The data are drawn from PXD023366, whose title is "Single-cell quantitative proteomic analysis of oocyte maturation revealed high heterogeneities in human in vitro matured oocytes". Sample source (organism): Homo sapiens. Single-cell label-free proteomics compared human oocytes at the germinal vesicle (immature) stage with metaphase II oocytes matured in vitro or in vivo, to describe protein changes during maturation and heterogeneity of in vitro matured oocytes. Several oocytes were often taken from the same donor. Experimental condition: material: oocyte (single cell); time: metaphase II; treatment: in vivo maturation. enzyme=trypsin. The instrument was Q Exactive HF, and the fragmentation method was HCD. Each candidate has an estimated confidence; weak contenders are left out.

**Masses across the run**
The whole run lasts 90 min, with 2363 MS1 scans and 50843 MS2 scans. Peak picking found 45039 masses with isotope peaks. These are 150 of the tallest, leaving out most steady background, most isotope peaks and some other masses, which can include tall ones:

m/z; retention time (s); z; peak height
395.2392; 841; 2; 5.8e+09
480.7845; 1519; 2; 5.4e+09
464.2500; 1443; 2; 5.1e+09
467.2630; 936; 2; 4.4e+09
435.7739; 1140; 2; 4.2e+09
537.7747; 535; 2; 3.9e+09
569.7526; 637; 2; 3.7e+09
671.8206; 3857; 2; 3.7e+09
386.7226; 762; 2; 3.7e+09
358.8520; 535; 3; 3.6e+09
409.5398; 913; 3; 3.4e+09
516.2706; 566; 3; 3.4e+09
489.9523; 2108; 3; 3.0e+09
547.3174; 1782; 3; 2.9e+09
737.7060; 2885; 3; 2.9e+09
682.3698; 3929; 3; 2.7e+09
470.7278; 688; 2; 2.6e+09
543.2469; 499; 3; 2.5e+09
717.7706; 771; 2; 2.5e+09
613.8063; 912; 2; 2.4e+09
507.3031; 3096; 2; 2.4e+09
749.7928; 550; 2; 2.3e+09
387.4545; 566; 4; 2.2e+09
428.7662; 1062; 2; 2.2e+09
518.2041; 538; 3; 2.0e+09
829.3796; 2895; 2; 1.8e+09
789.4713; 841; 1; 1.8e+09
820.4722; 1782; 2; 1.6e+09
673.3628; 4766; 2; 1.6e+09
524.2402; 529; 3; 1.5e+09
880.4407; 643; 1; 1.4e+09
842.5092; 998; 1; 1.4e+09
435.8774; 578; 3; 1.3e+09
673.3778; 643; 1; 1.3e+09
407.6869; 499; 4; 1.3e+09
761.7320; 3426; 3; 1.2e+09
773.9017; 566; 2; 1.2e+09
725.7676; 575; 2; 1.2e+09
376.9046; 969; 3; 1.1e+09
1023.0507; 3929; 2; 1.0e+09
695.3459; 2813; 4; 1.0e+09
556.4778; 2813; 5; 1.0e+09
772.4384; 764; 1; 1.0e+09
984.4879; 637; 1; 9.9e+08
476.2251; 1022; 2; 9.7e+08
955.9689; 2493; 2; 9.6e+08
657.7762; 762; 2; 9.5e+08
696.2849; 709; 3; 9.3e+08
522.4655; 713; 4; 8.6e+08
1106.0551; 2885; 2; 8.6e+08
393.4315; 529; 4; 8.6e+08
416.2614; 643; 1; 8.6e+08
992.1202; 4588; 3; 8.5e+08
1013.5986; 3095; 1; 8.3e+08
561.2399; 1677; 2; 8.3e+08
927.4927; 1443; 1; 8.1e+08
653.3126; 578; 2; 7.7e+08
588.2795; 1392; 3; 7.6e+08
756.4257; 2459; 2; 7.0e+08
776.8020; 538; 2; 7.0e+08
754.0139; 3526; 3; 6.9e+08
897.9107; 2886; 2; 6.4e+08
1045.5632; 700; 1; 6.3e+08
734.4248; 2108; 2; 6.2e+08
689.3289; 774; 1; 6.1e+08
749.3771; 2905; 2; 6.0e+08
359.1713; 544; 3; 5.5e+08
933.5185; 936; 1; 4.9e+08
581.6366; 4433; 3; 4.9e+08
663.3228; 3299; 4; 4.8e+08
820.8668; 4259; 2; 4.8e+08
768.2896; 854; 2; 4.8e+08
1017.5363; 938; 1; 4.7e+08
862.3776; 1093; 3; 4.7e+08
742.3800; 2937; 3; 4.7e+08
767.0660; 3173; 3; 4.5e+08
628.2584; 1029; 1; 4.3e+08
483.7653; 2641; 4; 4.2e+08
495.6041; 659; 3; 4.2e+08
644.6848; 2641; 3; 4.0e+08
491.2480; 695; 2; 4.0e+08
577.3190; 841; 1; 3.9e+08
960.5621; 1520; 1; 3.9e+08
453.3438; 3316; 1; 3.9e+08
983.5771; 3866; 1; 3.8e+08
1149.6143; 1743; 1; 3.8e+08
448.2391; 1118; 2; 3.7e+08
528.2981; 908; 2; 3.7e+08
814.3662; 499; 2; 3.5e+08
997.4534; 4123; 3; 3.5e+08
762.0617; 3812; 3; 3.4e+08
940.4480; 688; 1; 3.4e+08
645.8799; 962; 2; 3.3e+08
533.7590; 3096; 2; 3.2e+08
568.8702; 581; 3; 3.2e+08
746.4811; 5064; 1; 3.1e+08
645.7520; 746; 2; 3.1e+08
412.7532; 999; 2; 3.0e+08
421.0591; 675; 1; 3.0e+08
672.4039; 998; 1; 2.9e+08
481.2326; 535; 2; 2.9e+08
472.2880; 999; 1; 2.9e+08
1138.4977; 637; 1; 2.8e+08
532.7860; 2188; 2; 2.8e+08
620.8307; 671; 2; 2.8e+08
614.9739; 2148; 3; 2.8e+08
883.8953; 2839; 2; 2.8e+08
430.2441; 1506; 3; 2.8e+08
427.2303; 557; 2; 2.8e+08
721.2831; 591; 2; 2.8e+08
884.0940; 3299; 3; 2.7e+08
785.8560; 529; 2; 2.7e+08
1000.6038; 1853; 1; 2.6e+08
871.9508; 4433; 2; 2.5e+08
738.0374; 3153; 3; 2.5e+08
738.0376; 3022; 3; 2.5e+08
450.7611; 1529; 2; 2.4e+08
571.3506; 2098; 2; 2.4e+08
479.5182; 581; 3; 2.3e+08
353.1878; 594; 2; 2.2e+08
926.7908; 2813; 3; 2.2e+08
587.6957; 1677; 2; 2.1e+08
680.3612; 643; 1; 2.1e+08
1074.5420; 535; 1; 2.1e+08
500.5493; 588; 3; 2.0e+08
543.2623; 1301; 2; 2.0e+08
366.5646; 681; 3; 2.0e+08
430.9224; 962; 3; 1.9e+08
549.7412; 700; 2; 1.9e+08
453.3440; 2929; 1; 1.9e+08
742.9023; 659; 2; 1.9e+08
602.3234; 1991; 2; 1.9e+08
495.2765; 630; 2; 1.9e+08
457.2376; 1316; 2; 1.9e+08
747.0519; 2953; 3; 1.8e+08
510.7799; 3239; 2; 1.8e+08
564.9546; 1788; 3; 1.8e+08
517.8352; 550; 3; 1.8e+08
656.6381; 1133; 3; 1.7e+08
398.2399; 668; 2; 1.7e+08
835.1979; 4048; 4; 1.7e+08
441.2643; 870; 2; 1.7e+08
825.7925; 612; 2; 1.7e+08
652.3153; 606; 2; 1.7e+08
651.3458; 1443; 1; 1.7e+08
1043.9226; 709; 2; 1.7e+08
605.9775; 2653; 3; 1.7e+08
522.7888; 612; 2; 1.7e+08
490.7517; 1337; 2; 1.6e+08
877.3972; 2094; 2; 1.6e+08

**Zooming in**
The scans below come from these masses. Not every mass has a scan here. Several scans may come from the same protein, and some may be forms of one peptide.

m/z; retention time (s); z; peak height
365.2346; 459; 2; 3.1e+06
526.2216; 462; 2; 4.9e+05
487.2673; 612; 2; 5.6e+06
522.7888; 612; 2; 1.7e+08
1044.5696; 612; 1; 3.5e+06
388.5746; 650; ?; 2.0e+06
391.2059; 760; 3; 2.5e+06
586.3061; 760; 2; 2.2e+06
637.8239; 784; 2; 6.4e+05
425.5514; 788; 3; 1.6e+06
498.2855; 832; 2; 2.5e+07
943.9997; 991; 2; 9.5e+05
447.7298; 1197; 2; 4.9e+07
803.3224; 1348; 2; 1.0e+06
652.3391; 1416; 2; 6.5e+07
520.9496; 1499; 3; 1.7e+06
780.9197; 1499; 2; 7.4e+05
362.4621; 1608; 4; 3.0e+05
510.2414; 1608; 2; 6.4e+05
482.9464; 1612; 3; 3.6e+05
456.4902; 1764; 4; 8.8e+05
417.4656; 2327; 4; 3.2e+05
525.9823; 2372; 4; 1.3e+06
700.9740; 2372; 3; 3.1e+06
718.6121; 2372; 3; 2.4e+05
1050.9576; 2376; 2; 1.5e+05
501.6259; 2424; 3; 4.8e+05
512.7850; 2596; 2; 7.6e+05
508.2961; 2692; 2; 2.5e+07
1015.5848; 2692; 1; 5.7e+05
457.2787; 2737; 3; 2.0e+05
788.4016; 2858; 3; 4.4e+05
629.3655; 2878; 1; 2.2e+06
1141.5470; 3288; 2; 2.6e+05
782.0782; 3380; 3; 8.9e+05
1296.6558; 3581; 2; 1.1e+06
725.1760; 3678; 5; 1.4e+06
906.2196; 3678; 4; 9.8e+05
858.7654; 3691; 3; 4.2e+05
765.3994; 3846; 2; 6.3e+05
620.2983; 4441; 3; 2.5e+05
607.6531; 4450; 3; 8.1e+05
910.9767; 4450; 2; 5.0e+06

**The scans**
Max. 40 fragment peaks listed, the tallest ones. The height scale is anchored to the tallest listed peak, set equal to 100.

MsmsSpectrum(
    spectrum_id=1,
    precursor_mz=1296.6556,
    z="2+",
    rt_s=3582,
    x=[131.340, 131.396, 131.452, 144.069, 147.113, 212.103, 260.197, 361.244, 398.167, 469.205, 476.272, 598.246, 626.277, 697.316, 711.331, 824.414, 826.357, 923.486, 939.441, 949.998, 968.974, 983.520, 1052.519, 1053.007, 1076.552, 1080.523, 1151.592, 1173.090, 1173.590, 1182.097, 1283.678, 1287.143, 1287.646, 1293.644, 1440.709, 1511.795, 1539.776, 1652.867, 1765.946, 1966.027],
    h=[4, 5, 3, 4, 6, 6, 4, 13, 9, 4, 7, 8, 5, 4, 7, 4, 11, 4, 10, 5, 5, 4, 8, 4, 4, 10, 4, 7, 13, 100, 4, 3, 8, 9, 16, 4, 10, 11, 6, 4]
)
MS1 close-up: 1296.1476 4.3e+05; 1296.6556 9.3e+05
ID: LDPNGEAEILVFGRPSYQEDTIK with an M+1 precursor - near certain, 99%
What each peak is:
* 147.113 = y_1+
* 212.103 = int(PN)
* 260.197 = y_2+
* 361.244 = y_3+
* 398.167 = int(PNGE)
* 469.205 = int(PNGEA)
* 476.272 = y_4+
* 598.246 = int(PNGEAE)
* 626.277 = b_6+
* 697.316 = b_7+
* 826.357 = b_8+
* 939.441 = b_9+
* 983.520 = y_17++
* 1052.519 = b_10+
* 1076.552 = y_19++
* 1080.523 = y_9+
* 1151.592 = b_11+
* 1173.090 = y_21-H2O++
* 1173.590 = y_21-NH3++
* 1182.097 = y_21++
* 1287.143 = precursor-H2O++
* 1287.646 = precursor-NH3++
* 1293.644 = y_11+
* 1440.709 = y_12+
* 1511.795 = b_14+
* 1539.776 = y_13+
* 1652.867 = y_14+
* 1765.946 = y_15+
* 1966.027 = y_17+

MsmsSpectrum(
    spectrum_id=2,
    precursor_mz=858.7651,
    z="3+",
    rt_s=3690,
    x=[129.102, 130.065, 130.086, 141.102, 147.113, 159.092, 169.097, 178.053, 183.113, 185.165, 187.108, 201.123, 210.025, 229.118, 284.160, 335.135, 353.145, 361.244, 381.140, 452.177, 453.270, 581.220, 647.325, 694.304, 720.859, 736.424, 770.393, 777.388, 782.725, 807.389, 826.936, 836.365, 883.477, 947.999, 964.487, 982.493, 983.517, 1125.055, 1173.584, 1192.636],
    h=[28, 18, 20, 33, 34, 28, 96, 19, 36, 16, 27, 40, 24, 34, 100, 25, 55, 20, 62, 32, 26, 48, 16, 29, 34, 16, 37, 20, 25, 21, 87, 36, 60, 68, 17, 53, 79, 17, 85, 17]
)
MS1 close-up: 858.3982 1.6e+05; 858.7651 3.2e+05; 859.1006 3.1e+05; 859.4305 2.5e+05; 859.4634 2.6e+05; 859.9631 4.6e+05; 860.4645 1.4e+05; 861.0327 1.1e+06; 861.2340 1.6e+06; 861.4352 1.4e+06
ID: LDPN[Ammonia-loss]GEAEILVFGRPSYQEDTIK - likely, 70%
What each peak is:
* 129.102 = y_1-H2O+
* 130.086 = y_1-NH3+
* 147.113 = y_1+
* 201.123 = a_2+
* 229.118 = b_2+
* 361.244 = y_3+
* 381.140 = int(PN[Ammonia-loss]GE)
* 452.177 = int(PN[Ammonia-loss]GEA)
* 581.220 = int(PN[Ammonia-loss]GEAE)
* 647.325 = y_11++
* 720.859 = y_12++
* 770.393 = y_13++
* 782.725 = y_21+++
* 826.936 = y_14++
* 883.477 = y_15++
* 947.999 = y_16++
* 983.517 = y_17++
* 1125.055 = y_20++
* 1173.584 = y_21++

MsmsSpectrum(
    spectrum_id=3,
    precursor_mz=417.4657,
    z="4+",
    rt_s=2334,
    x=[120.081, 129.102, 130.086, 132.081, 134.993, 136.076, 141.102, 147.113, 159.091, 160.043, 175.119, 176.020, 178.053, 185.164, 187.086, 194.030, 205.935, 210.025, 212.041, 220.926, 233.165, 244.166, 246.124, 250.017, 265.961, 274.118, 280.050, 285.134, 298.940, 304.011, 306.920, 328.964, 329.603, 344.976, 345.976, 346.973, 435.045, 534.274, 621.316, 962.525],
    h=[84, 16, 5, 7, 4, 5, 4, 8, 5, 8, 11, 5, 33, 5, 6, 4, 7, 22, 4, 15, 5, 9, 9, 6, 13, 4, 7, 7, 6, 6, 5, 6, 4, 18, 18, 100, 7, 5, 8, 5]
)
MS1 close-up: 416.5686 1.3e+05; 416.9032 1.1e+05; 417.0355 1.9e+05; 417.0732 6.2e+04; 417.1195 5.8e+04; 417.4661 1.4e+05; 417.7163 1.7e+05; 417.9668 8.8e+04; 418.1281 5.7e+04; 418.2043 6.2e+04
ID: FSWFHSEFLKNPK - very likely, 90%
What each peak is:
* 120.081 = Imm-F
* 129.102 = y_1-H2O+
* 130.086 = y_1-NH3+
* 147.113 = y_1+
* 159.091 = Imm-W
* 244.166 = y_2+
* 962.525 = y_8+

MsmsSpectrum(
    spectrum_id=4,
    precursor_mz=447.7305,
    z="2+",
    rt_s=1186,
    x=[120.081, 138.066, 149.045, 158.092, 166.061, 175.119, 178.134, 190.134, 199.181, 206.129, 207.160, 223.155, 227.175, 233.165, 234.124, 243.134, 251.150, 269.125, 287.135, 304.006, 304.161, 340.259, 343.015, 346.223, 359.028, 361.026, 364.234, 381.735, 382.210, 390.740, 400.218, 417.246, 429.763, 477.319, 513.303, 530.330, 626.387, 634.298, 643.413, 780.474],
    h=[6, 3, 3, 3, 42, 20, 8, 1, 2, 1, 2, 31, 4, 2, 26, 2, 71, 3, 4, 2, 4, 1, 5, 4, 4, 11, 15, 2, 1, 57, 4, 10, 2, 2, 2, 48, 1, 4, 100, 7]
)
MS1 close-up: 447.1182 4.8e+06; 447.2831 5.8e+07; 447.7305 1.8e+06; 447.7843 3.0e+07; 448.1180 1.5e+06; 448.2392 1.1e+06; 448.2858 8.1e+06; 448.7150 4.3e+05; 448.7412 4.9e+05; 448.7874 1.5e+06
ID: FIC[Carbamidomethyl]GLER - likely, 75%
What each peak is:
* 120.081 = Imm-F
* 158.092 = y_1-NH3+
* 175.119 = y_1+
* 233.165 = a_2+
* 287.135 = y_2-NH3+
* 304.161 = y_2+
* 400.218 = y_3-NH3+
* 417.246 = y_3+
* 634.298 = y_5+

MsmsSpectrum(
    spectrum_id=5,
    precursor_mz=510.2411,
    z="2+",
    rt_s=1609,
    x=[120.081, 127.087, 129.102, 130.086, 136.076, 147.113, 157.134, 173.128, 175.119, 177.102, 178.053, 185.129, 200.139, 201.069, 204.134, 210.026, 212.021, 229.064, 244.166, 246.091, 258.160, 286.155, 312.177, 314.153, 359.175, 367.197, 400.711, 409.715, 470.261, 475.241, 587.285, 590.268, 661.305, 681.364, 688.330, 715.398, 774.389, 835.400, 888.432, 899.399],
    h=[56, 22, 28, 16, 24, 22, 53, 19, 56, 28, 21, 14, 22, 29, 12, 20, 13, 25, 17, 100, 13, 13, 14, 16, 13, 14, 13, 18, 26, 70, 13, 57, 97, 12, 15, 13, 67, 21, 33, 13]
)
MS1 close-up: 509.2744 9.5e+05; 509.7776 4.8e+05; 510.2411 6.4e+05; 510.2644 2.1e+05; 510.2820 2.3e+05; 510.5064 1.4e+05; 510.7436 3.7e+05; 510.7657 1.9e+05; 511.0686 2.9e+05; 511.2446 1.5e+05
ID: MNLADYHR - near certain, 99%
What each peak is:
* 136.076 = Imm-Y
* 157.134 = int(LA-CO)
* 175.119 = y_1+
* 185.129 = int(LA)
* 229.064 = b_2-NH3+
* 246.091 = b_2+
* 312.177 = y_2+
* 359.175 = b_3+
* 475.241 = y_3+
* 590.268 = y_4+
* 661.305 = y_5+
* 774.389 = y_6+
* 888.432 = y_7+

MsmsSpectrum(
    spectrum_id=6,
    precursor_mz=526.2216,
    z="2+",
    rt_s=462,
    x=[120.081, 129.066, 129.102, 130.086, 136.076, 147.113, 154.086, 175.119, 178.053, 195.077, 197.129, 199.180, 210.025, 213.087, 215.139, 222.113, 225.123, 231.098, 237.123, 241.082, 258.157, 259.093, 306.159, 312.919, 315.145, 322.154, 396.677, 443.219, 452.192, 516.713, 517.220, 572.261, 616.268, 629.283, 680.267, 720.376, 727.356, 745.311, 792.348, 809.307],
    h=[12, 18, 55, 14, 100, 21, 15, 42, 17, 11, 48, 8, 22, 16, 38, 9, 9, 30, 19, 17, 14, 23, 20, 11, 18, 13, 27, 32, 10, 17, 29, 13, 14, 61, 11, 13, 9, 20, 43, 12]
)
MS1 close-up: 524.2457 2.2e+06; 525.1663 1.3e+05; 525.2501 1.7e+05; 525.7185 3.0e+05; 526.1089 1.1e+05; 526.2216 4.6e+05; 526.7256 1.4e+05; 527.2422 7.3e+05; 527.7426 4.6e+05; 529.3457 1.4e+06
ID: EEYGEHMR with an M+1 precursor - very likely, 90%; else EIENEDM[Oxidation]R - long shot, 5%
What each peak is (top candidate):
* 136.076 = Imm-Y
* 175.119 = y_1+
* 231.098 = a_2+
* 241.082 = b_2-H2O+
* 259.093 = b_2+
* 306.159 = y_2+
* 315.145 = y_5++
* 396.677 = y_6++
* 443.219 = y_3+
* 452.192 = y_7-H2O++
* 516.713 = precursor-H2O++
* 517.220 = precursor-H2O++ 13C
* 572.261 = y_4+
* 629.283 = y_5+
* 792.348 = y_6+

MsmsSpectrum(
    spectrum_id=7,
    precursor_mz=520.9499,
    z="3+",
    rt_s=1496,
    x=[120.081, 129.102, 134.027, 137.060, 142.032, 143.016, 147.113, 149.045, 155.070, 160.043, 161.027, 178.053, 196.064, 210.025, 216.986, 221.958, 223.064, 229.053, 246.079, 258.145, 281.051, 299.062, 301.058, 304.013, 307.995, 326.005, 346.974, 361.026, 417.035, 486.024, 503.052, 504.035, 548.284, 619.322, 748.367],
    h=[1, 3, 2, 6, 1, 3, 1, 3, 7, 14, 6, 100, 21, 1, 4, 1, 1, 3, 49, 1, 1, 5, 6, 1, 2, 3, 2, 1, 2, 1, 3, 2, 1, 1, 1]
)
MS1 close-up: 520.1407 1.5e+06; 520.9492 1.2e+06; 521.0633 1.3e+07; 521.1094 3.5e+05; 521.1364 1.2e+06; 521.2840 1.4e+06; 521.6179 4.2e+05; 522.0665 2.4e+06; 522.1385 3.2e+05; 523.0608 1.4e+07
ID: VKLTLEEEAC[Carbamidomethyl]LQK - very likely, 90%
What each peak is:
* 129.102 = y_1-H2O+
* 147.113 = y_1+
* 258.145 = y_2-NH3+
* 548.284 = y_4+
* 619.322 = y_5+
* 748.367 = y_6+

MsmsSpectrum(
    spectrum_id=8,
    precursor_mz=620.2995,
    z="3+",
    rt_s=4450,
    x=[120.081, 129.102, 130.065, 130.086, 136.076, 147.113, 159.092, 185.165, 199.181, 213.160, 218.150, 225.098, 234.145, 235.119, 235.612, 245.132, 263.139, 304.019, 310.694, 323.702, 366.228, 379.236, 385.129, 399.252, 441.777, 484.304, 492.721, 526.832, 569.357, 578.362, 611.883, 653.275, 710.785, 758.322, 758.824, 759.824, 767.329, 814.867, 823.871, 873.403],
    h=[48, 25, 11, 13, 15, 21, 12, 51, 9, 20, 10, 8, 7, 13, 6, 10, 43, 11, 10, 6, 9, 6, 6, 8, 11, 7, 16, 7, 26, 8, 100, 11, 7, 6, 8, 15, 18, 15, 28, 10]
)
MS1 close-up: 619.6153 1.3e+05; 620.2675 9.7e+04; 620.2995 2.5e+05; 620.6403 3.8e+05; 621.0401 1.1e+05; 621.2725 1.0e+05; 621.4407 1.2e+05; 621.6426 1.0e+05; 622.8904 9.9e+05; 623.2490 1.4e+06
ID: LVILDNYDLASEWAAK plus a calcium ion in place of two protons (+37.947 Da), site not determined - toss-up, 40%
What each peak is:
* 129.102 = y_1-H2O+
* 130.086 = y_1-NH3+
* 136.076 = Imm-Y
* 147.113 = y_1+
* 159.092 = Imm-W
* 185.165 = a_2+
* 213.160 = b_2+
* 218.150 = y_2+
* 653.275 = y_11++
* 710.785 = y_12++
* 758.322 = y_13-H2O++
* 758.824 = y_13-H2O++ 13C
* 767.329 = y_13++
* 814.867 = y_14-H2O++
* 823.871 = y_14++
* 873.403 = y_15++

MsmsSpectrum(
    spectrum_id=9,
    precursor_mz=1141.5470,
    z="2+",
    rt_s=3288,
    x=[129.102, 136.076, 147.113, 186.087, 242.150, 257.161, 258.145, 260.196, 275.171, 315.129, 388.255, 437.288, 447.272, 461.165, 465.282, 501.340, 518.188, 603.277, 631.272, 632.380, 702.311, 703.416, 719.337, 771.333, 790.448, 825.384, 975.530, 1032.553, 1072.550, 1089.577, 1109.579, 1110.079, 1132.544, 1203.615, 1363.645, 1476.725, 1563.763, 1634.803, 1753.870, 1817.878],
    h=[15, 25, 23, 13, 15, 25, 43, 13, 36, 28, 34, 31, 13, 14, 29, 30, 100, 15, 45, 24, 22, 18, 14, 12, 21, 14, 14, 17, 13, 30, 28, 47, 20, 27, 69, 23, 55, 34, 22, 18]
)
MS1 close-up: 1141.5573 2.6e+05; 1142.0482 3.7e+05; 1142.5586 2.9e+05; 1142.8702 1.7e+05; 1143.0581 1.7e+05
ID: QGEYGLASIC[Carbamidomethyl]NGGGGASAMLIQK - near certain, 99%
What each peak is:
* 129.102 = y_1-H2O+
* 136.076 = Imm-Y
* 147.113 = y_1+
* 186.087 = b_2+
* 242.150 = int(IQ)
* 257.161 = y_2-H2O+
* 258.145 = y_2-NH3+
* 275.171 = y_2+
* 315.129 = b_3+
* 388.255 = y_3+
* 461.165 = b_4-NH3+
* 501.340 = y_4+
* 518.188 = b_5-NH3+
* 631.272 = b_6-NH3+
* 632.380 = y_5+
* 702.311 = b_7-NH3+
* 703.416 = y_6+
* 719.337 = b_7+
* 790.448 = y_7+
* 975.530 = y_10+
* 1032.553 = y_11+
* 1072.550 = y_12-NH3+
* 1089.577 = y_12+
* 1132.544 = precursor-H2O++
* 1203.615 = y_13+
* 1363.645 = y_14+
* 1476.725 = y_15+
* 1563.763 = y_16+
* 1634.803 = y_17+

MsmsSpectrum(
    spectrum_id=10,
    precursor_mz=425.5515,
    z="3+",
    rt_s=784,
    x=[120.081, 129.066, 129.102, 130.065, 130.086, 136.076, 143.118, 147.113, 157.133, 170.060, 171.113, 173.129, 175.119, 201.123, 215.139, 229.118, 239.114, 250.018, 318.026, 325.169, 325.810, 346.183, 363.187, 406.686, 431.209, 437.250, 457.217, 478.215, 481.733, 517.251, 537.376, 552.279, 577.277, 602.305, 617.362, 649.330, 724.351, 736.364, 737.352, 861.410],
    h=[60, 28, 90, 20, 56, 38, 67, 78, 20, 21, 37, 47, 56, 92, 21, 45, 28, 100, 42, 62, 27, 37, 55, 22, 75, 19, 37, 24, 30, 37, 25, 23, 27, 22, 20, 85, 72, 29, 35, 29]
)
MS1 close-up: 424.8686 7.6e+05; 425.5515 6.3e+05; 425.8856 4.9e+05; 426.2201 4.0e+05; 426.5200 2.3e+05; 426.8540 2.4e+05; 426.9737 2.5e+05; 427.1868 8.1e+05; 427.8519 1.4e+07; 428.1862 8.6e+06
ID: AGIATHFVDSEK - near certain, 99%
What each peak is:
* 120.081 = Imm-F
* 129.066 = b_2+
* 129.102 = y_1-H2O+
* 130.086 = y_1-NH3+
* 147.113 = y_1+
* 363.187 = y_3+
* 431.209 = y_7++
* 457.217 = int(ATHF)
* 478.215 = y_4+
* 481.733 = y_8++
* 517.251 = y_9++
* 577.277 = y_5+
* 602.305 = y_11++
* 724.351 = y_6+
* 861.410 = y_7+

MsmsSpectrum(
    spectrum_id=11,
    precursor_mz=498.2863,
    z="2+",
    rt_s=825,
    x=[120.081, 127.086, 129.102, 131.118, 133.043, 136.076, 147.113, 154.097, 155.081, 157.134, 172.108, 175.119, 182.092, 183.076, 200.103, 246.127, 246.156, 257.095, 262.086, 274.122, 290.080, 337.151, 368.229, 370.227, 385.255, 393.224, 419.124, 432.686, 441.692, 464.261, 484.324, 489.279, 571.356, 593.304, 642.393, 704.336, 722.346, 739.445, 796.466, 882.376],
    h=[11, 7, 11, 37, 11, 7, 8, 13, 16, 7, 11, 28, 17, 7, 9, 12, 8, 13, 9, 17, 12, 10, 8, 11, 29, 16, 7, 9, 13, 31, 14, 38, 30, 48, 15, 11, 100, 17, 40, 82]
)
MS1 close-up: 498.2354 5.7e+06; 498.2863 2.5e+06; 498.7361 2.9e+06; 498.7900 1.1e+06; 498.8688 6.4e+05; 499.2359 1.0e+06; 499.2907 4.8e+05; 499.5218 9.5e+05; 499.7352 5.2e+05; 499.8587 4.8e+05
ID: QAGPASVPLR - near certain, 99%
What each peak is:
* 127.086 = int(GP-CO)
* 155.081 = int(GP)
* 172.108 = a_2+
* 175.119 = y_1+
* 182.092 = b_2-H2O+
* 183.076 = b_2-NH3+
* 200.103 = b_2+
* 337.151 = b_4-NH3+
* 368.229 = y_3-NH3+
* 370.227 = y_7++
* 385.255 = y_3+
* 484.324 = y_4+
* 489.279 = precursor-H2O++
* 571.356 = y_5+
* 593.304 = b_7-H2O+
* 642.393 = y_6+
* 739.445 = y_7+
* 796.466 = y_8+

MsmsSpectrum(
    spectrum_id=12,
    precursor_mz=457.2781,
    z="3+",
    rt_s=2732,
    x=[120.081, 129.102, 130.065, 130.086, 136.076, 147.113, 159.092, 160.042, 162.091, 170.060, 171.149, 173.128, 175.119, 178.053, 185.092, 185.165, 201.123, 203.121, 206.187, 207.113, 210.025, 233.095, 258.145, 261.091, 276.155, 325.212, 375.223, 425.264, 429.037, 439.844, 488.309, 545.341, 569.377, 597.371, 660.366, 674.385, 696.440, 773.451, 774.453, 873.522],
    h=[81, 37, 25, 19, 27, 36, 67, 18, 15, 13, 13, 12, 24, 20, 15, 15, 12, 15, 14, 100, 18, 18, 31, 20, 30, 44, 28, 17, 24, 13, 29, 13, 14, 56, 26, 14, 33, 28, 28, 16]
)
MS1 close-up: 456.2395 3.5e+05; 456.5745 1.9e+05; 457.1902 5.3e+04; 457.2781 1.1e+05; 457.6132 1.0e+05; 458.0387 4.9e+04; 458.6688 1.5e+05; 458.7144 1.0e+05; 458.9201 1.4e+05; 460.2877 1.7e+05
ID: VVRLEVWLVEK - near certain, 99%
What each peak is:
* 129.102 = y_1-H2O+
* 130.086 = y_1-NH3+
* 147.113 = y_1+
* 159.092 = Imm-W
* 171.149 = a_2+
* 258.145 = y_2-H2O+
* 276.155 = y_2+
* 375.223 = y_3+
* 488.309 = y_4+
* 569.377 = a_5+
* 597.371 = b_5+
* 674.385 = y_5+
* 696.440 = b_6+
* 773.451 = y_6+
* 774.453 = y_6+ 13C

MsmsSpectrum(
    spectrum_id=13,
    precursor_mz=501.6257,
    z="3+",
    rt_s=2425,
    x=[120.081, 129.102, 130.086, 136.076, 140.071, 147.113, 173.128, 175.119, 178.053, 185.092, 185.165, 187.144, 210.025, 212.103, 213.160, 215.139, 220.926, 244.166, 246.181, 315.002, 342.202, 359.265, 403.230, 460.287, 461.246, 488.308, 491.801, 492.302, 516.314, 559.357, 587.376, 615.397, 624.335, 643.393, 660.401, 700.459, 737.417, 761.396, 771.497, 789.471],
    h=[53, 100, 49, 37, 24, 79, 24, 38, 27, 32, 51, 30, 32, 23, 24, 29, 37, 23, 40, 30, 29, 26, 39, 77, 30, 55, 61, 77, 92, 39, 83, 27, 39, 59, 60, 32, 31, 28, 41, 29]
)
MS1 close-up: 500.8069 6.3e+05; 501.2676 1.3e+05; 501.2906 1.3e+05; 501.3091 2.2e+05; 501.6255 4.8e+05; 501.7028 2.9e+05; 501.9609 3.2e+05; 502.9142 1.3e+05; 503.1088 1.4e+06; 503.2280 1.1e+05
ID: LKTLAMDTILANAK - toss-up, 60%
What each peak is:
* 129.102 = y_1-H2O+
* 130.086 = y_1-NH3+
* 147.113 = y_1+
* 403.230 = y_4+
* 516.314 = y_5+

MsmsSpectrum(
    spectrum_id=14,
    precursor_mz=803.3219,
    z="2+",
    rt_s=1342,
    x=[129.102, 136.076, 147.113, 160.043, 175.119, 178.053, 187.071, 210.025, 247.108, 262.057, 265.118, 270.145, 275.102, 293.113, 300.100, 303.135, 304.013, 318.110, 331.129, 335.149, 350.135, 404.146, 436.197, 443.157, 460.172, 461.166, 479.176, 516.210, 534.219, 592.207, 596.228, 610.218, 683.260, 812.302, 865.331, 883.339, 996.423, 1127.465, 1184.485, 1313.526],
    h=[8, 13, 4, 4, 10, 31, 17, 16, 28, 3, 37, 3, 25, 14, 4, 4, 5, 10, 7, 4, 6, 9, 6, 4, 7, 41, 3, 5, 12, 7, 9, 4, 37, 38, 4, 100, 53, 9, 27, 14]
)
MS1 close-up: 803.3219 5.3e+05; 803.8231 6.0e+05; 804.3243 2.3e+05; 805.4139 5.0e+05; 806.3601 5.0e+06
ID: EYEGMIAESC[Carbamidomethyl]TC[Carbamidomethyl]R - near certain, 99%
What each peak is:
* 136.076 = Imm-Y
* 175.119 = y_1+
* 187.071 = int(EG)
* 265.118 = a_2+
* 275.102 = b_2-H2O+
* 293.113 = b_2+
* 300.100 = int(EGM-H2O)
* 318.110 = int(EGM)
* 335.149 = y_2+
* 350.135 = int(YEG)
* 404.146 = b_3-H2O+
* 436.197 = y_3+
* 461.166 = b_4-H2O+
* 479.176 = b_4+
* 592.207 = b_5-H2O+
* 596.228 = y_4+
* 610.218 = b_5+
* 683.260 = y_5+
* 812.302 = y_6+
* 865.331 = y_7-H2O+
* 883.339 = y_7+
* 996.423 = y_8+
* 1127.465 = y_9+
* 1184.485 = y_10+
* 1313.526 = y_11+

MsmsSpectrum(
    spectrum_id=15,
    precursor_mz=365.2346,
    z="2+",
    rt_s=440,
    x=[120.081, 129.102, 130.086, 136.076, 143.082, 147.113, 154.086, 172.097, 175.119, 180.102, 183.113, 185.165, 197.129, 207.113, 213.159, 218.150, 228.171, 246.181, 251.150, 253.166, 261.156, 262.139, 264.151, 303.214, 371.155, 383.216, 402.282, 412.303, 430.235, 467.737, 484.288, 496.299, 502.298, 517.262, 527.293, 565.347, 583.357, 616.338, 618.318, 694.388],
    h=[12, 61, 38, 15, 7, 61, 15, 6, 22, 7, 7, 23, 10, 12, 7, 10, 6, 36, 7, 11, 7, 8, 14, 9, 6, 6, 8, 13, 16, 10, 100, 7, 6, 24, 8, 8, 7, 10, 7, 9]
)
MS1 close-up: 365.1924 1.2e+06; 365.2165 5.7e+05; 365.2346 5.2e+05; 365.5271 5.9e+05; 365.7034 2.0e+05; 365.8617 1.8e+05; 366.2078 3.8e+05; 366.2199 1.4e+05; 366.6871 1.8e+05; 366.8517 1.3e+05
ID: AKNAVVK - toss-up, 50%; else KAGLNVK - long shot, 5%
What each peak is (top candidate):
* 129.102 = y_1-H2O+
* 130.086 = y_1-NH3+
* 147.113 = y_1+
* 183.113 = b_2-NH3+
* 228.171 = y_2-H2O+
* 246.181 = y_2+
* 484.288 = b_5+
* 565.347 = b_6-H2O+
* 583.357 = b_6+

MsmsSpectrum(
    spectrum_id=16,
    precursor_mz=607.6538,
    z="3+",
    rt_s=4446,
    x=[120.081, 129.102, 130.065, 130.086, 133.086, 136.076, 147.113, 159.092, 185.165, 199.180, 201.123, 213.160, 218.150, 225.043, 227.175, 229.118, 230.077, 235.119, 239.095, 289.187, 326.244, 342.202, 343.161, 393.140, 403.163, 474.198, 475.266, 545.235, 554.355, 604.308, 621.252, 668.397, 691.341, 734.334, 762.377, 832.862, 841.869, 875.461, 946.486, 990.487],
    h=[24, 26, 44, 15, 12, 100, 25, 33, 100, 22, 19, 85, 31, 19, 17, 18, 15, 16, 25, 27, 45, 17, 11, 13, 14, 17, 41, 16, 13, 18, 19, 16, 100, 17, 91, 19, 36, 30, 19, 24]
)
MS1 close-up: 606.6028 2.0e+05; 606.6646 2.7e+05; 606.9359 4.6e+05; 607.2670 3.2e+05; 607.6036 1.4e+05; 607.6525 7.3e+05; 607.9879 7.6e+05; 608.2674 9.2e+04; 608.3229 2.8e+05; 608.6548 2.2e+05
ID: LVILDNYDLASEWAAK - near certain, 99%
What each peak is:
* 129.102 = y_1-H2O+
* 130.086 = y_1-NH3+
* 136.076 = Imm-Y
* 147.113 = y_1+
* 159.092 = Imm-W
* 185.165 = a_2+
* 199.180 = int(IL-CO)
* 201.123 = y_2-NH3+
* 213.160 = b_2+
* 218.150 = y_2+
* 227.175 = int(IL)
* 229.118 = int(LD)
* 230.077 = int(DN)
* 289.187 = y_3+
* 326.244 = b_3+
* 342.202 = int(ILD)
* 343.161 = int(LDN)
* 393.140 = int(DNY)
* 403.163 = int(SEW)
* 474.198 = int(ASEW)
* 475.266 = y_4+
* 554.355 = b_5+
* 604.308 = y_5+
* 668.397 = b_6+
* 691.341 = y_6+
* 762.377 = y_7+
* 875.461 = y_8+
* 946.486 = b_8+
* 990.487 = y_9+

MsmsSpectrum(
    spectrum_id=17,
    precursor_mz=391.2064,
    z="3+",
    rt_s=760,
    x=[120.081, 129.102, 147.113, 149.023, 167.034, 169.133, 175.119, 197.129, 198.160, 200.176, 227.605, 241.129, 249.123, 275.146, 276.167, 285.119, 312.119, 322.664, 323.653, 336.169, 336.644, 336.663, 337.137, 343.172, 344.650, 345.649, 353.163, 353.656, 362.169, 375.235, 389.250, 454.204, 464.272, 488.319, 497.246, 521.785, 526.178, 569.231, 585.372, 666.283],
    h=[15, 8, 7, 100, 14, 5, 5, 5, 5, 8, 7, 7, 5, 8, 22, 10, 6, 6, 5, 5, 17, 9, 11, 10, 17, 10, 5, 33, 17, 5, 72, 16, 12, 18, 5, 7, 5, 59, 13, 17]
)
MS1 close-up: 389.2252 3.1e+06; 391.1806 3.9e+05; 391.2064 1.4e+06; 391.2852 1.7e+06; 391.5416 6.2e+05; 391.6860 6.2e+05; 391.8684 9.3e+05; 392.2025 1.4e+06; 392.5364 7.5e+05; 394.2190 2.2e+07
ID: EDARDPVTRL - near certain, 99%
What each peak is:
* 227.605 = b_4-H2O++
* 285.119 = b_5-H2O++
* 343.172 = int(DAR)
* 389.250 = y_3+
* 454.204 = b_4-H2O+
* 464.272 = y_8++
* 488.319 = y_4+
* 521.785 = y_9++
* 569.231 = b_5-H2O+
* 585.372 = y_5+
* 666.283 = b_6-H2O+

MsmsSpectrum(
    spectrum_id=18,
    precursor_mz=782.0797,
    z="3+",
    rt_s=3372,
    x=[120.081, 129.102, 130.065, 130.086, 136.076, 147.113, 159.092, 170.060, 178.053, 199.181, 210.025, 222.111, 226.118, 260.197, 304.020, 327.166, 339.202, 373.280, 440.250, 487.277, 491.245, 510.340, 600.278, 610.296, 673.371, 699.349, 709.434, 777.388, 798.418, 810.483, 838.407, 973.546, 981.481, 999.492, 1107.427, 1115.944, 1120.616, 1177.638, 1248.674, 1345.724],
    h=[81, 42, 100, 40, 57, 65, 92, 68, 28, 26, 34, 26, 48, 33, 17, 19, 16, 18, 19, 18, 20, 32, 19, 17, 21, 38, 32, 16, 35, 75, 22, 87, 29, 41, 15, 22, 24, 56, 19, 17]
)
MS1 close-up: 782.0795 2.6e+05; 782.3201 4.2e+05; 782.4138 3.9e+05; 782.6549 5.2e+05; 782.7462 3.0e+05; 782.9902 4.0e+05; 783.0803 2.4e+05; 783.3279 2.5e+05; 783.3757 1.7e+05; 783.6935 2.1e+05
ID: TPQIC[Carbamidomethyl]VVGSGPAGFYTAQHLLK - very likely, 95%; else PTQIC[Carbamidomethyl]VVGSGPAGFYTAQHLLK - long shot, 5%
What each peak is (top candidate):
* 120.081 = Imm-F
* 129.102 = y_1-H2O+
* 130.086 = y_1-NH3+
* 136.076 = Imm-Y
* 147.113 = y_1+
* 226.118 = int(PQ)
* 260.197 = y_2+
* 327.166 = b_3+
* 339.202 = int(PQI)
* 373.280 = y_3+
* 440.250 = b_4+
* 487.277 = y_8++
* 510.340 = y_4+
* 600.278 = b_5+
* 673.371 = y_12++
* 699.349 = b_6+
* 709.434 = y_6+
* 798.418 = b_7+
* 810.483 = y_7+
* 838.407 = b_8-NH3+
* 973.546 = y_8+
* 981.481 = b_10-H2O+
* 999.492 = b_10+
* 1120.616 = y_9+
* 1177.638 = y_10+
* 1248.674 = y_11+
* 1345.724 = y_12+

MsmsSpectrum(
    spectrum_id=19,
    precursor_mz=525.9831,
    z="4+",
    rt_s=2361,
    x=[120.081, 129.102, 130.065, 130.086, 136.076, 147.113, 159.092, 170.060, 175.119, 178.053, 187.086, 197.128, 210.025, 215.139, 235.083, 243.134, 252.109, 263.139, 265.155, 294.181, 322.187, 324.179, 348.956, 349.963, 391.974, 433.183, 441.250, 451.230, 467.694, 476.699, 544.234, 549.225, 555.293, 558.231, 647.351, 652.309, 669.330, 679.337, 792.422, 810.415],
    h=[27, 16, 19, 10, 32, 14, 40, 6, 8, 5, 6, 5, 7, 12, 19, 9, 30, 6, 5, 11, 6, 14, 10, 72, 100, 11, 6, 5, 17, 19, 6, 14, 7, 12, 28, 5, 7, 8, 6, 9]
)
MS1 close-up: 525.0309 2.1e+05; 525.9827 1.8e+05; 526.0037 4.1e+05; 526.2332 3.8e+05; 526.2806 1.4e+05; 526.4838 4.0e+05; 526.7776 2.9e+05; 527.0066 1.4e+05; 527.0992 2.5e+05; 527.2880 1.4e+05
ID: NHPESYHSYMWNNFFK - near certain, 99%
What each peak is:
* 120.081 = Imm-F
* 129.102 = y_1-H2O+
* 130.086 = y_1-NH3+
* 136.076 = Imm-Y
* 147.113 = y_1+
* 159.092 = Imm-W
* 235.083 = b_2-NH3+
* 252.109 = b_2+
* 294.181 = y_2+
* 433.183 = b_7++
* 441.250 = y_3+
* 467.694 = b_8-H2O++
* 476.699 = b_8++
* 549.225 = b_9-H2O++
* 555.293 = y_4+
* 558.231 = b_9++
* 652.309 = y_5-NH3+
* 669.330 = y_5+

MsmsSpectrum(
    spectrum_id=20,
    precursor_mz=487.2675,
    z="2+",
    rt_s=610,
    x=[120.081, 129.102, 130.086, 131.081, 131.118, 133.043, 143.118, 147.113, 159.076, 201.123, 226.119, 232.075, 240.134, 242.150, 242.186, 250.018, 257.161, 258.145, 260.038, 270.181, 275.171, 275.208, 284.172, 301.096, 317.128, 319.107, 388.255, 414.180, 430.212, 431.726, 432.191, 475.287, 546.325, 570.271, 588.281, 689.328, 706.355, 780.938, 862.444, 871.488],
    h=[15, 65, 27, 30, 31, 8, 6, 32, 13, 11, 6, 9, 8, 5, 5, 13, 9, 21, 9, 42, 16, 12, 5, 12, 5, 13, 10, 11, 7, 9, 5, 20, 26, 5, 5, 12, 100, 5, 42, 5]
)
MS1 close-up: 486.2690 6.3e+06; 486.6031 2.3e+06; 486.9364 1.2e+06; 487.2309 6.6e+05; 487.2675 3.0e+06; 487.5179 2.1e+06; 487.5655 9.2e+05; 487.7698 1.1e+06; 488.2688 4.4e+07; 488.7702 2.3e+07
ID: LAQDVATQK - likely, 80%
What each peak is:
* 129.102 = y_1-H2O+
* 130.086 = y_1-NH3+
* 147.113 = y_1+
* 257.161 = y_2-H2O+
* 258.145 = y_2-NH3+
* 275.171 = y_2+
* 546.325 = y_5+

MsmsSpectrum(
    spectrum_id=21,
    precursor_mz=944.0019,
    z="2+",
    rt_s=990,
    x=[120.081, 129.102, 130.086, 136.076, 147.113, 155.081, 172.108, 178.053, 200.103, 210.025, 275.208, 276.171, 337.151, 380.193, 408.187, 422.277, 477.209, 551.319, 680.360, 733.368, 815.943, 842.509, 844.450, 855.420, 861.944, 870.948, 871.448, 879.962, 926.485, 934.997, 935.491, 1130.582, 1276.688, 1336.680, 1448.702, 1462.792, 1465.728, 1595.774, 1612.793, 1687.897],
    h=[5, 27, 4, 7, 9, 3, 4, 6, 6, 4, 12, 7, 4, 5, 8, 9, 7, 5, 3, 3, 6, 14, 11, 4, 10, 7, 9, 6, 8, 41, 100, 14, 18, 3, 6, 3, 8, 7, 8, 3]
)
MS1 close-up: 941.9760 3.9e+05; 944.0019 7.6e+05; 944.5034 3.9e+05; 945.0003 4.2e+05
Relative to scan 11, the neutral mass is about 891.43 Da heavier. The peaks in common include scan 11's b_2+. Shifted by that mass, divided by the ion's charge: that scan's y_3+ to 1276.688 (y_10+ here), y_5+ to 1462.792 (y_12+ here), y_7++ to 815.943 (y_14++ here), y_8+ to 1687.897 (y_15+ here).
ID: QAGPASVPLRTEEEFKK - near certain, 99%
What each peak is:
* 120.081 = Imm-F
* 129.102 = y_1-H2O+
* 130.086 = y_1-NH3+
* 147.113 = y_1+
* 155.081 = int(GP)
* 172.108 = a_2+
* 200.103 = b_2+
* 275.208 = y_2+
* 276.171 = int(FK)
* 337.151 = b_4-NH3+
* 408.187 = b_5-NH3+
* 422.277 = y_3+
* 551.319 = y_4+
* 680.360 = y_5+
* 733.368 = b_14++
* 815.943 = y_14++
* 844.450 = y_15++
* 861.944 = b_16-H2O++
* 870.948 = b_16++
* 871.448 = b_16++ 13C
* 934.997 = precursor-H2O++
* 935.491 = precursor-NH3++
* 1276.688 = y_10+
* 1336.680 = b_13+
* 1448.702 = b_14-NH3+
* 1462.792 = y_12+
* 1465.728 = b_14+
* 1595.774 = b_15-NH3+
* 1612.793 = b_15+
* 1687.897 = y_15+

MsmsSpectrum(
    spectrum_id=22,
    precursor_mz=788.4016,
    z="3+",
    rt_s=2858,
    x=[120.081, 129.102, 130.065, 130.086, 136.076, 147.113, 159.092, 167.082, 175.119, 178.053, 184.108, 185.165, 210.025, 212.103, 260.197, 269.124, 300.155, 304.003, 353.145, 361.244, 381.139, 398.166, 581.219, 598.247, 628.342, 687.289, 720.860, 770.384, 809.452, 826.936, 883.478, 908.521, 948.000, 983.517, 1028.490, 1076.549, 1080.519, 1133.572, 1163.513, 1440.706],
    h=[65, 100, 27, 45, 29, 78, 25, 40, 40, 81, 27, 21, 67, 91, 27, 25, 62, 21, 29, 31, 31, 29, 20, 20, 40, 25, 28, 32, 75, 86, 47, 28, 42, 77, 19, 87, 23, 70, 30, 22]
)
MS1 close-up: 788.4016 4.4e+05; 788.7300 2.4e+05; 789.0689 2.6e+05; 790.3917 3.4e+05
ID: PNGEAEILVFGRPSYQEDTIK - near certain, 99%
What each peak is:
* 120.081 = Imm-F
* 129.102 = y_1-H2O+
* 130.086 = y_1-NH3+
* 136.076 = Imm-Y
* 147.113 = y_1+
* 184.108 = a_2+
* 212.103 = b_2+
* 260.197 = y_2+
* 269.124 = b_3+
* 361.244 = y_3+
* 381.139 = b_4-NH3+
* 398.166 = b_4+
* 581.219 = b_6-NH3+
* 598.247 = b_6+
* 720.860 = y_12++
* 826.936 = y_14++
* 883.478 = y_15++
* 948.000 = y_16++
* 983.517 = y_17++
* 1076.549 = y_19++
* 1080.519 = y_9+
* 1133.572 = y_20++
* 1440.706 = y_12+

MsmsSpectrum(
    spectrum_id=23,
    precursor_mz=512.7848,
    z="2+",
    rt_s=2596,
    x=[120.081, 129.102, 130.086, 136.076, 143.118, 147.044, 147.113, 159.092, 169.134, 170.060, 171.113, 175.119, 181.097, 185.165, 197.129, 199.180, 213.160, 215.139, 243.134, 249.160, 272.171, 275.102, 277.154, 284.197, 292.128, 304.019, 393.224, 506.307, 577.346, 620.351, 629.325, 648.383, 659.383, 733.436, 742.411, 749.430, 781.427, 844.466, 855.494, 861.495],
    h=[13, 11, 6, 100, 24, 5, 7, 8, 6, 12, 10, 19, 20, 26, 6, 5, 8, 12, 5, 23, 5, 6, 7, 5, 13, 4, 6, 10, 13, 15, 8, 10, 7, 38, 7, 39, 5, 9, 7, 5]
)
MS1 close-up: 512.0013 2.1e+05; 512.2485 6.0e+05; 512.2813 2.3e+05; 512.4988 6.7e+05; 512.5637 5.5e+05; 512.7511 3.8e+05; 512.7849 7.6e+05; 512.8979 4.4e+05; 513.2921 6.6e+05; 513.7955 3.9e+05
ID: YQLNLFAR - near certain, 99%
What each peak is:
* 120.081 = Imm-F
* 136.076 = Imm-Y
* 175.119 = y_1+
* 275.102 = b_2-NH3+
* 292.128 = b_2+
* 393.224 = y_3+
* 506.307 = y_4+
* 620.351 = y_5+
* 733.436 = y_6+
* 844.466 = y_7-NH3+
* 861.495 = y_7+

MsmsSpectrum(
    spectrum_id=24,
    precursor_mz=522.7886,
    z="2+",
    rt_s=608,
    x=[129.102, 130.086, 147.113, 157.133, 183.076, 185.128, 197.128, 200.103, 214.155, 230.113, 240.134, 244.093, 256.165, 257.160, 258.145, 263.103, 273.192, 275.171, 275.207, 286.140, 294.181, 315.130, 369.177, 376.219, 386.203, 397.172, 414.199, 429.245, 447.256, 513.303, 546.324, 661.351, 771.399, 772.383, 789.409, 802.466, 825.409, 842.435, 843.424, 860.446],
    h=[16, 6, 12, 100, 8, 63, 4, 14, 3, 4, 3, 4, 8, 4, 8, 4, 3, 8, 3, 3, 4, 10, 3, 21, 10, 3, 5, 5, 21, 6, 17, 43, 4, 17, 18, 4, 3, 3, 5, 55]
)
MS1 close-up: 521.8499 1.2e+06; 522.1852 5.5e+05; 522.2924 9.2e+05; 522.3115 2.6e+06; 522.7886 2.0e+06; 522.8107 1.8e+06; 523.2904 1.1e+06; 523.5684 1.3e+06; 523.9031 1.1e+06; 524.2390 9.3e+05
ID: ALAQDVATQK - near certain, 99%
What each peak is:
* 129.102 = y_1-H2O+
* 130.086 = y_1-NH3+
* 147.113 = y_1+
* 157.133 = a_2+
* 185.128 = b_2+
* 200.103 = int(AQ)
* 230.113 = int(TQ)
* 244.093 = int(QD)
* 256.165 = b_3+
* 257.160 = y_2-H2O+
* 258.145 = y_2-NH3+
* 275.171 = y_2+
* 286.140 = int(DVA)
* 315.130 = int(AQD)
* 376.219 = y_3+
* 386.203 = y_7-H2O++
* 414.199 = int(AQDV)
* 429.245 = y_4-H2O+
* 447.256 = y_4+
* 546.324 = y_5+
* 661.351 = y_6+
* 771.399 = y_7-H2O+
* 772.383 = y_7-NH3+
* 789.409 = y_7+
* 842.435 = y_8-H2O+
* 843.424 = y_8-NH3+
* 860.446 = y_8+

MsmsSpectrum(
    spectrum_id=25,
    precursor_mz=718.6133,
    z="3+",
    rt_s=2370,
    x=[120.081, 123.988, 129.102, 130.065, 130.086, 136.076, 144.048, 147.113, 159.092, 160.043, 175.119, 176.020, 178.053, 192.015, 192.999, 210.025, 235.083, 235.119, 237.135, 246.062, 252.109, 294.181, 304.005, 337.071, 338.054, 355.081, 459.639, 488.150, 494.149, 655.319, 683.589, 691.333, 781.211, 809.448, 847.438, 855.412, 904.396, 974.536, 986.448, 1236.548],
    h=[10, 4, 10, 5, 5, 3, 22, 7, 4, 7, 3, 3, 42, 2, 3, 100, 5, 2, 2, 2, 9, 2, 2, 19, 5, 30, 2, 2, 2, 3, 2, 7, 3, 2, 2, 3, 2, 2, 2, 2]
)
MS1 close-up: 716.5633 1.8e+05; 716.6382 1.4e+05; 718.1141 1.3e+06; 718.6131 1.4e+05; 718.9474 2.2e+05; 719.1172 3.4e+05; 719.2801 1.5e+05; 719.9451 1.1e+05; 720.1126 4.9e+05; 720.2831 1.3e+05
ID: NHPESYHSYMWNNFFK with an iron(III) ion in place of three protons (+52.911 Da); the site is not settled - toss-up, 40%
What each peak is:
* 120.081 = Imm-F
* 129.102 = y_1-H2O+
* 130.086 = y_1-NH3+
* 136.076 = Imm-Y
* 147.113 = y_1+
* 159.092 = Imm-W
* 235.083 = b_2-NH3+
* 252.109 = b_2+
* 294.181 = y_2+
* 459.639 = b_7++
* 494.149 = b_8-H2O++
* 781.211 = b_6+
* 855.412 = y_6+
* 986.448 = y_7+
* 1236.548 = y_9+

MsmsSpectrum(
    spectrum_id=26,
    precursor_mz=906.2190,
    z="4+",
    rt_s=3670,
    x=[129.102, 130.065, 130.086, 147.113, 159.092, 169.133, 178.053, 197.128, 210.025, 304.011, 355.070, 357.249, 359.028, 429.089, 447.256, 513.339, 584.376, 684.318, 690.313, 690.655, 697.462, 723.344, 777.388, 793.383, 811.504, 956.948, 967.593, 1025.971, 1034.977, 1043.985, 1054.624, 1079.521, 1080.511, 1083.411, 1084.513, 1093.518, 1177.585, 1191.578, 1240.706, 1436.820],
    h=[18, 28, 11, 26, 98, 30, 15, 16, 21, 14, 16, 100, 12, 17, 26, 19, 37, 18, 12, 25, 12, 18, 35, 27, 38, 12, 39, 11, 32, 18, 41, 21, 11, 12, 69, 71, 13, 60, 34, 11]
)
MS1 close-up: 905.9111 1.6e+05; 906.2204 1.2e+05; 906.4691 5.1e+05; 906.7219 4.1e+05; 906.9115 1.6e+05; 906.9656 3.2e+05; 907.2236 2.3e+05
ID: LGIHSESC[Carbamidomethyl]HGLILGEHGDSSVPVWSGVNIAGVPLK - very likely, 90%
What each peak is:
* 129.102 = y_1-H2O+
* 130.086 = y_1-NH3+
* 147.113 = y_1+
* 159.092 = Imm-W
* 169.133 = int(VP-CO)
* 197.128 = int(VP)
* 357.249 = y_3+
* 513.339 = y_5+
* 584.376 = y_6+
* 697.462 = y_7+
* 811.504 = y_8+
* 956.948 = b_18++
* 967.593 = y_10+
* 1034.977 = b_20-H2O++
* 1043.985 = b_20++
* 1054.624 = y_11+
* 1084.513 = b_21-H2O++
* 1093.518 = b_21++
* 1240.706 = y_12+
* 1436.820 = y_14+

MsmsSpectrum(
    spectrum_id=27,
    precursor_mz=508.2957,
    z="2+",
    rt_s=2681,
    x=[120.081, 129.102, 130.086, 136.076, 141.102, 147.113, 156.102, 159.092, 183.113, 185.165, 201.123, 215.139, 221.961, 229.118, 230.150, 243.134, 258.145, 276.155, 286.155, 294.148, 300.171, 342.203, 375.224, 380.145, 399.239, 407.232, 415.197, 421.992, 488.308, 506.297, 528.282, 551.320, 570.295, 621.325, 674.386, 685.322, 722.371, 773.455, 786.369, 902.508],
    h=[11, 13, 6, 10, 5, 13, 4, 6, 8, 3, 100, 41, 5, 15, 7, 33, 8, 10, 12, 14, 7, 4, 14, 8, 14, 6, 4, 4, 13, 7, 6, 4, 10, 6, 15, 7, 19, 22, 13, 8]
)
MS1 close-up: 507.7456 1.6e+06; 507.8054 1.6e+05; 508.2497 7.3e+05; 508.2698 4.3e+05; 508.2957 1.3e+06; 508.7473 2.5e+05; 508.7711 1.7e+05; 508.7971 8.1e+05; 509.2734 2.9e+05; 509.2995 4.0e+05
Relative to scan 12, the neutral mass is about 354.24 Da lighter. Shared peaks include scan 12's y_1+, y_2+, y_3+, y_4+, y_5+ and y_6+. Moved by the same mass: that scan's b_5+ to 243.134 (b_2+ here), b_6+ to 342.203 (b_3+ here).
ID: LEVWLVEK - near certain, 99%
What each peak is:
* 129.102 = y_1-H2O+
* 130.086 = y_1-NH3+
* 147.113 = y_1+
* 159.092 = Imm-W
* 215.139 = a_2+
* 243.134 = b_2+
* 258.145 = y_2-H2O+
* 276.155 = y_2+
* 342.203 = b_3+
* 375.224 = y_3+
* 399.239 = int(VWL)
* 415.197 = int(EVW)
* 488.308 = y_4+
* 528.282 = b_4+
* 674.386 = y_5+
* 773.455 = y_6+

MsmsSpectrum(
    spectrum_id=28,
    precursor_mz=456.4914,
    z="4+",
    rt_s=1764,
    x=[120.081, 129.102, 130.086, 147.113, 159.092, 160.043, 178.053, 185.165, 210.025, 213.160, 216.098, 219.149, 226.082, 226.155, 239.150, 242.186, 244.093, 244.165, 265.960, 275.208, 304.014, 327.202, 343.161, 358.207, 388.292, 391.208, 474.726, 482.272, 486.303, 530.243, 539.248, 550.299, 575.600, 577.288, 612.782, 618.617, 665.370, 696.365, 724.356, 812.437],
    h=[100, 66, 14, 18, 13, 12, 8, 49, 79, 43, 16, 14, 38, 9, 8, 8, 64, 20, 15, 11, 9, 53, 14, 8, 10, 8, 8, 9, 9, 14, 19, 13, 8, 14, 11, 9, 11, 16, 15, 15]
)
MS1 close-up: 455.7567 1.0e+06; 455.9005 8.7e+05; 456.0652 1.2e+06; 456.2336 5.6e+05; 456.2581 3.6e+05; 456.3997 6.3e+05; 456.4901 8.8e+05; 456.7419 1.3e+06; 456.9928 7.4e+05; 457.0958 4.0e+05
ID: RFSWFHSEFLKNPK - near certain, 99%
What each peak is:
* 120.081 = Imm-F
* 129.102 = y_1-H2O+
* 130.086 = y_1-NH3+
* 147.113 = y_1+
* 159.092 = Imm-W
* 226.155 = y_2-H2O+
* 244.165 = y_2+
* 358.207 = y_3+
* 391.208 = b_3+
* 474.726 = b_7++
* 486.303 = y_4+
* 530.243 = b_8-H2O++
* 539.248 = b_8++
* 550.299 = y_9++
* 577.288 = b_4+
* 612.782 = b_9++
* 696.365 = a_5+
* 724.356 = b_5+

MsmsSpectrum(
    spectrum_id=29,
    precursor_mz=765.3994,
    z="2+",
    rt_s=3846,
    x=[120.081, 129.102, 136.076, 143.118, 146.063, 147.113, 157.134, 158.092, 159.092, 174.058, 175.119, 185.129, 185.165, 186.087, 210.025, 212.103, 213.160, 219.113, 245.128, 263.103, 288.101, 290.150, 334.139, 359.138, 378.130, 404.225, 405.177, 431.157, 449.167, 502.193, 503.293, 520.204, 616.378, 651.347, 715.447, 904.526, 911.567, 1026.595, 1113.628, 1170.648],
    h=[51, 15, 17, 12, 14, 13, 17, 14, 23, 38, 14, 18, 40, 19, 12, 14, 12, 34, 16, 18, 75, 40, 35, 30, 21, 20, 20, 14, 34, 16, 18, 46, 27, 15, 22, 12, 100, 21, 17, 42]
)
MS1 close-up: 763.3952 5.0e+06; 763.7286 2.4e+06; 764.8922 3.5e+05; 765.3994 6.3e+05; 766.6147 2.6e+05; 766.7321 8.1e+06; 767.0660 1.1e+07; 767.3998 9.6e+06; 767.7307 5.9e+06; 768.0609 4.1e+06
ID: LDPNGEAEILVFGR - toss-up, 55%
What each peak is:
* 120.081 = Imm-F
* 158.092 = y_1-NH3+
* 175.119 = y_1+
* 651.347 = y_12++
* 904.526 = y_8+

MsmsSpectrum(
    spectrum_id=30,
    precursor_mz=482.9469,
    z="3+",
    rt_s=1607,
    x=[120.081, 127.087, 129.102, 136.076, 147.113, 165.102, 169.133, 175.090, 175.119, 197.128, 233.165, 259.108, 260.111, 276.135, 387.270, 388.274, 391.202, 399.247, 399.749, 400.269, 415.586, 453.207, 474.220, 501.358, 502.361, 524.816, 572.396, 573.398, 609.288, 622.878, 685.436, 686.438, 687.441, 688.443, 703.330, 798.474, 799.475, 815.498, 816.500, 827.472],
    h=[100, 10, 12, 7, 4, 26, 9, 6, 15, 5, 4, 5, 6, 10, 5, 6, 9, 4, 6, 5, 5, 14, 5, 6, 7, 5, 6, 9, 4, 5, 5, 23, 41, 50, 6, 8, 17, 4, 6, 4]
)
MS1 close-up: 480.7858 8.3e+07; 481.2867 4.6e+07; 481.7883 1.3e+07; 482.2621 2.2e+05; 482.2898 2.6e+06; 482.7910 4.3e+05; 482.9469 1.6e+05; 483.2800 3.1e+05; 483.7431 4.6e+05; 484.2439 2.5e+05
ID: AMPVEVLGHLPKR - very likely, 90%
What each peak is:
* 175.090 = a_2+
* 175.119 = y_1+
* 400.269 = y_3+
* 415.586 = y_11+++
* 524.816 = y_9++
* 622.878 = y_11++

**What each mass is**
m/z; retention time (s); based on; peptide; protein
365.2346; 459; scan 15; AKNAVVK (uncertain); -
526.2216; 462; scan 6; EEYGEHMR with an M+1 precursor; ACTL8
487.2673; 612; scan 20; LAQDVATQK (uncertain); KHDC3L, if the peptide is right
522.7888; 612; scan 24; ALAQDVATQK; KHDC3L
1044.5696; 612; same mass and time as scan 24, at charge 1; ALAQDVATQK; KHDC3L
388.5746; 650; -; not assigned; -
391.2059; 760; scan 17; EDARDPVTRL; KHDC3L
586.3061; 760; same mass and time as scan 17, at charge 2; EDARDPVTRL; KHDC3L
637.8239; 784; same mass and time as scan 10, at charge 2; AGIATHFVDSEK; HIBCH
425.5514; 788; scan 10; AGIATHFVDSEK; HIBCH
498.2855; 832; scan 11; QAGPASVPLR; PDIA3
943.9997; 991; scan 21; QAGPASVPLRTEEEFKK; PDIA3
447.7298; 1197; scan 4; FIC[Carbamidomethyl]GLER (uncertain); ITPR1 (or a close relative), if the peptide is right
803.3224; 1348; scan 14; EYEGMIAESC[Carbamidomethyl]TC[Carbamidomethyl]R; BMP15
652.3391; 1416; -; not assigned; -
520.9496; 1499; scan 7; VKLTLEEEAC[Carbamidomethyl]LQK; LDHAL6A
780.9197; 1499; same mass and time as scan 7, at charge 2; VKLTLEEEAC[Carbamidomethyl]LQK; LDHAL6A
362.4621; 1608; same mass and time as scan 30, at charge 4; AMPVEVLGHLPKR; KHDC3L
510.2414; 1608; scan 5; MNLADYHR; KHDC3L
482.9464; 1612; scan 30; AMPVEVLGHLPKR; KHDC3L
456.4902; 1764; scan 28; RFSWFHSEFLKNPK; KHDC3L
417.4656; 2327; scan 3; FSWFHSEFLKNPK; KHDC3L
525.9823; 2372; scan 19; NHPESYHSYMWNNFFK; GNPDA2
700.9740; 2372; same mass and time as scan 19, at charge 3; NHPESYHSYMWNNFFK; GNPDA2
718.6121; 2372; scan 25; NHPESYHSYMWNNFFK plus an iron(III) ion in place of three protons (+52.911 Da), site not determined (only a guess); GNPDA2, if the peptide is right
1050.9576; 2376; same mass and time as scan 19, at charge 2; NHPESYHSYMWNNFFK; GNPDA2
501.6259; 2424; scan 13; LKTLAMDTILANAK (uncertain); GNPDA2, if the peptide is right
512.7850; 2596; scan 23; YQLNLFAR; ITPR1 (or a close relative)
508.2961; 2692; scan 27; LEVWLVEK; KHDC3L
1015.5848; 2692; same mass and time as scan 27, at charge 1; LEVWLVEK; KHDC3L
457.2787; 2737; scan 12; VVRLEVWLVEK; KHDC3L
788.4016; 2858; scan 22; PNGEAEILVFGRPSYQEDTIK; KHDC3L
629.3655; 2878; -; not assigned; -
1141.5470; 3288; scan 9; QGEYGLASIC[Carbamidomethyl]NGGGGASAMLIQK; ACAT1
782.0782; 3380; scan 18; TPQIC[Carbamidomethyl]VVGSGPAGFYTAQHLLK; FDXR
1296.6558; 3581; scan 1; LDPNGEAEILVFGRPSYQEDTIK with an M+1 precursor; KHDC3L
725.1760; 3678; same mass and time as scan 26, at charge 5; LGIHSESC[Carbamidomethyl]HGLILGEHGDSSVPVWSGVNIAGVPLK; LDHAL6A
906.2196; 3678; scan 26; LGIHSESC[Carbamidomethyl]HGLILGEHGDSSVPVWSGVNIAGVPLK; LDHAL6A
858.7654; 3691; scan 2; LDPN[Ammonia-loss]GEAEILVFGRPSYQEDTIK (uncertain); KHDC3L, if the peptide is right
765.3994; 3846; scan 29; LDPNGEAEILVFGR (uncertain); KHDC3L, if the peptide is right
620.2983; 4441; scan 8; LVILDNYDLASEWAAK + a calcium ion in place of two protons (+37.947 Da) (site open) (only a guess); GNPDA2, if the peptide is right
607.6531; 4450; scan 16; LVILDNYDLASEWAAK; GNPDA2
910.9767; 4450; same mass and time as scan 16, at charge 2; LVILDNYDLASEWAAK; GNPDA2

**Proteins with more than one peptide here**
- Scans 1, 3, 5, 12, 17, 22, 24, 27, 28 and 30: 10 peptides of KH domain-containing protein 3 (KHDC3L, Q587J8). These scans cover residues 18-54, 79-101, 104-111, 121-130 and 208-217 of its 217 residues. Scans 2, 20 and 29 may belong here too.
- Scans 7 and 26: 2 peptides of L-lactate dehydrogenase A-like 6A (LDHAL6A, Q6ZMR3). These scans cover residues 178-212 and 306-318 of its 332 residues.
- Scans 11 and 21: 2 peptides of Protein disulfide-isomerase A3 (PDIA3, P30101). These scans cover residues 131-147 of its 505 residues.
- Scans 16 and 19: 2 peptides of Glucosamine-6-phosphate deaminase 2 (GNPDA2, Q8TDQ7). These scans cover residues 3-18 and 80-95 of its 276 residues. Scans 8, 13 and 25 may belong here too.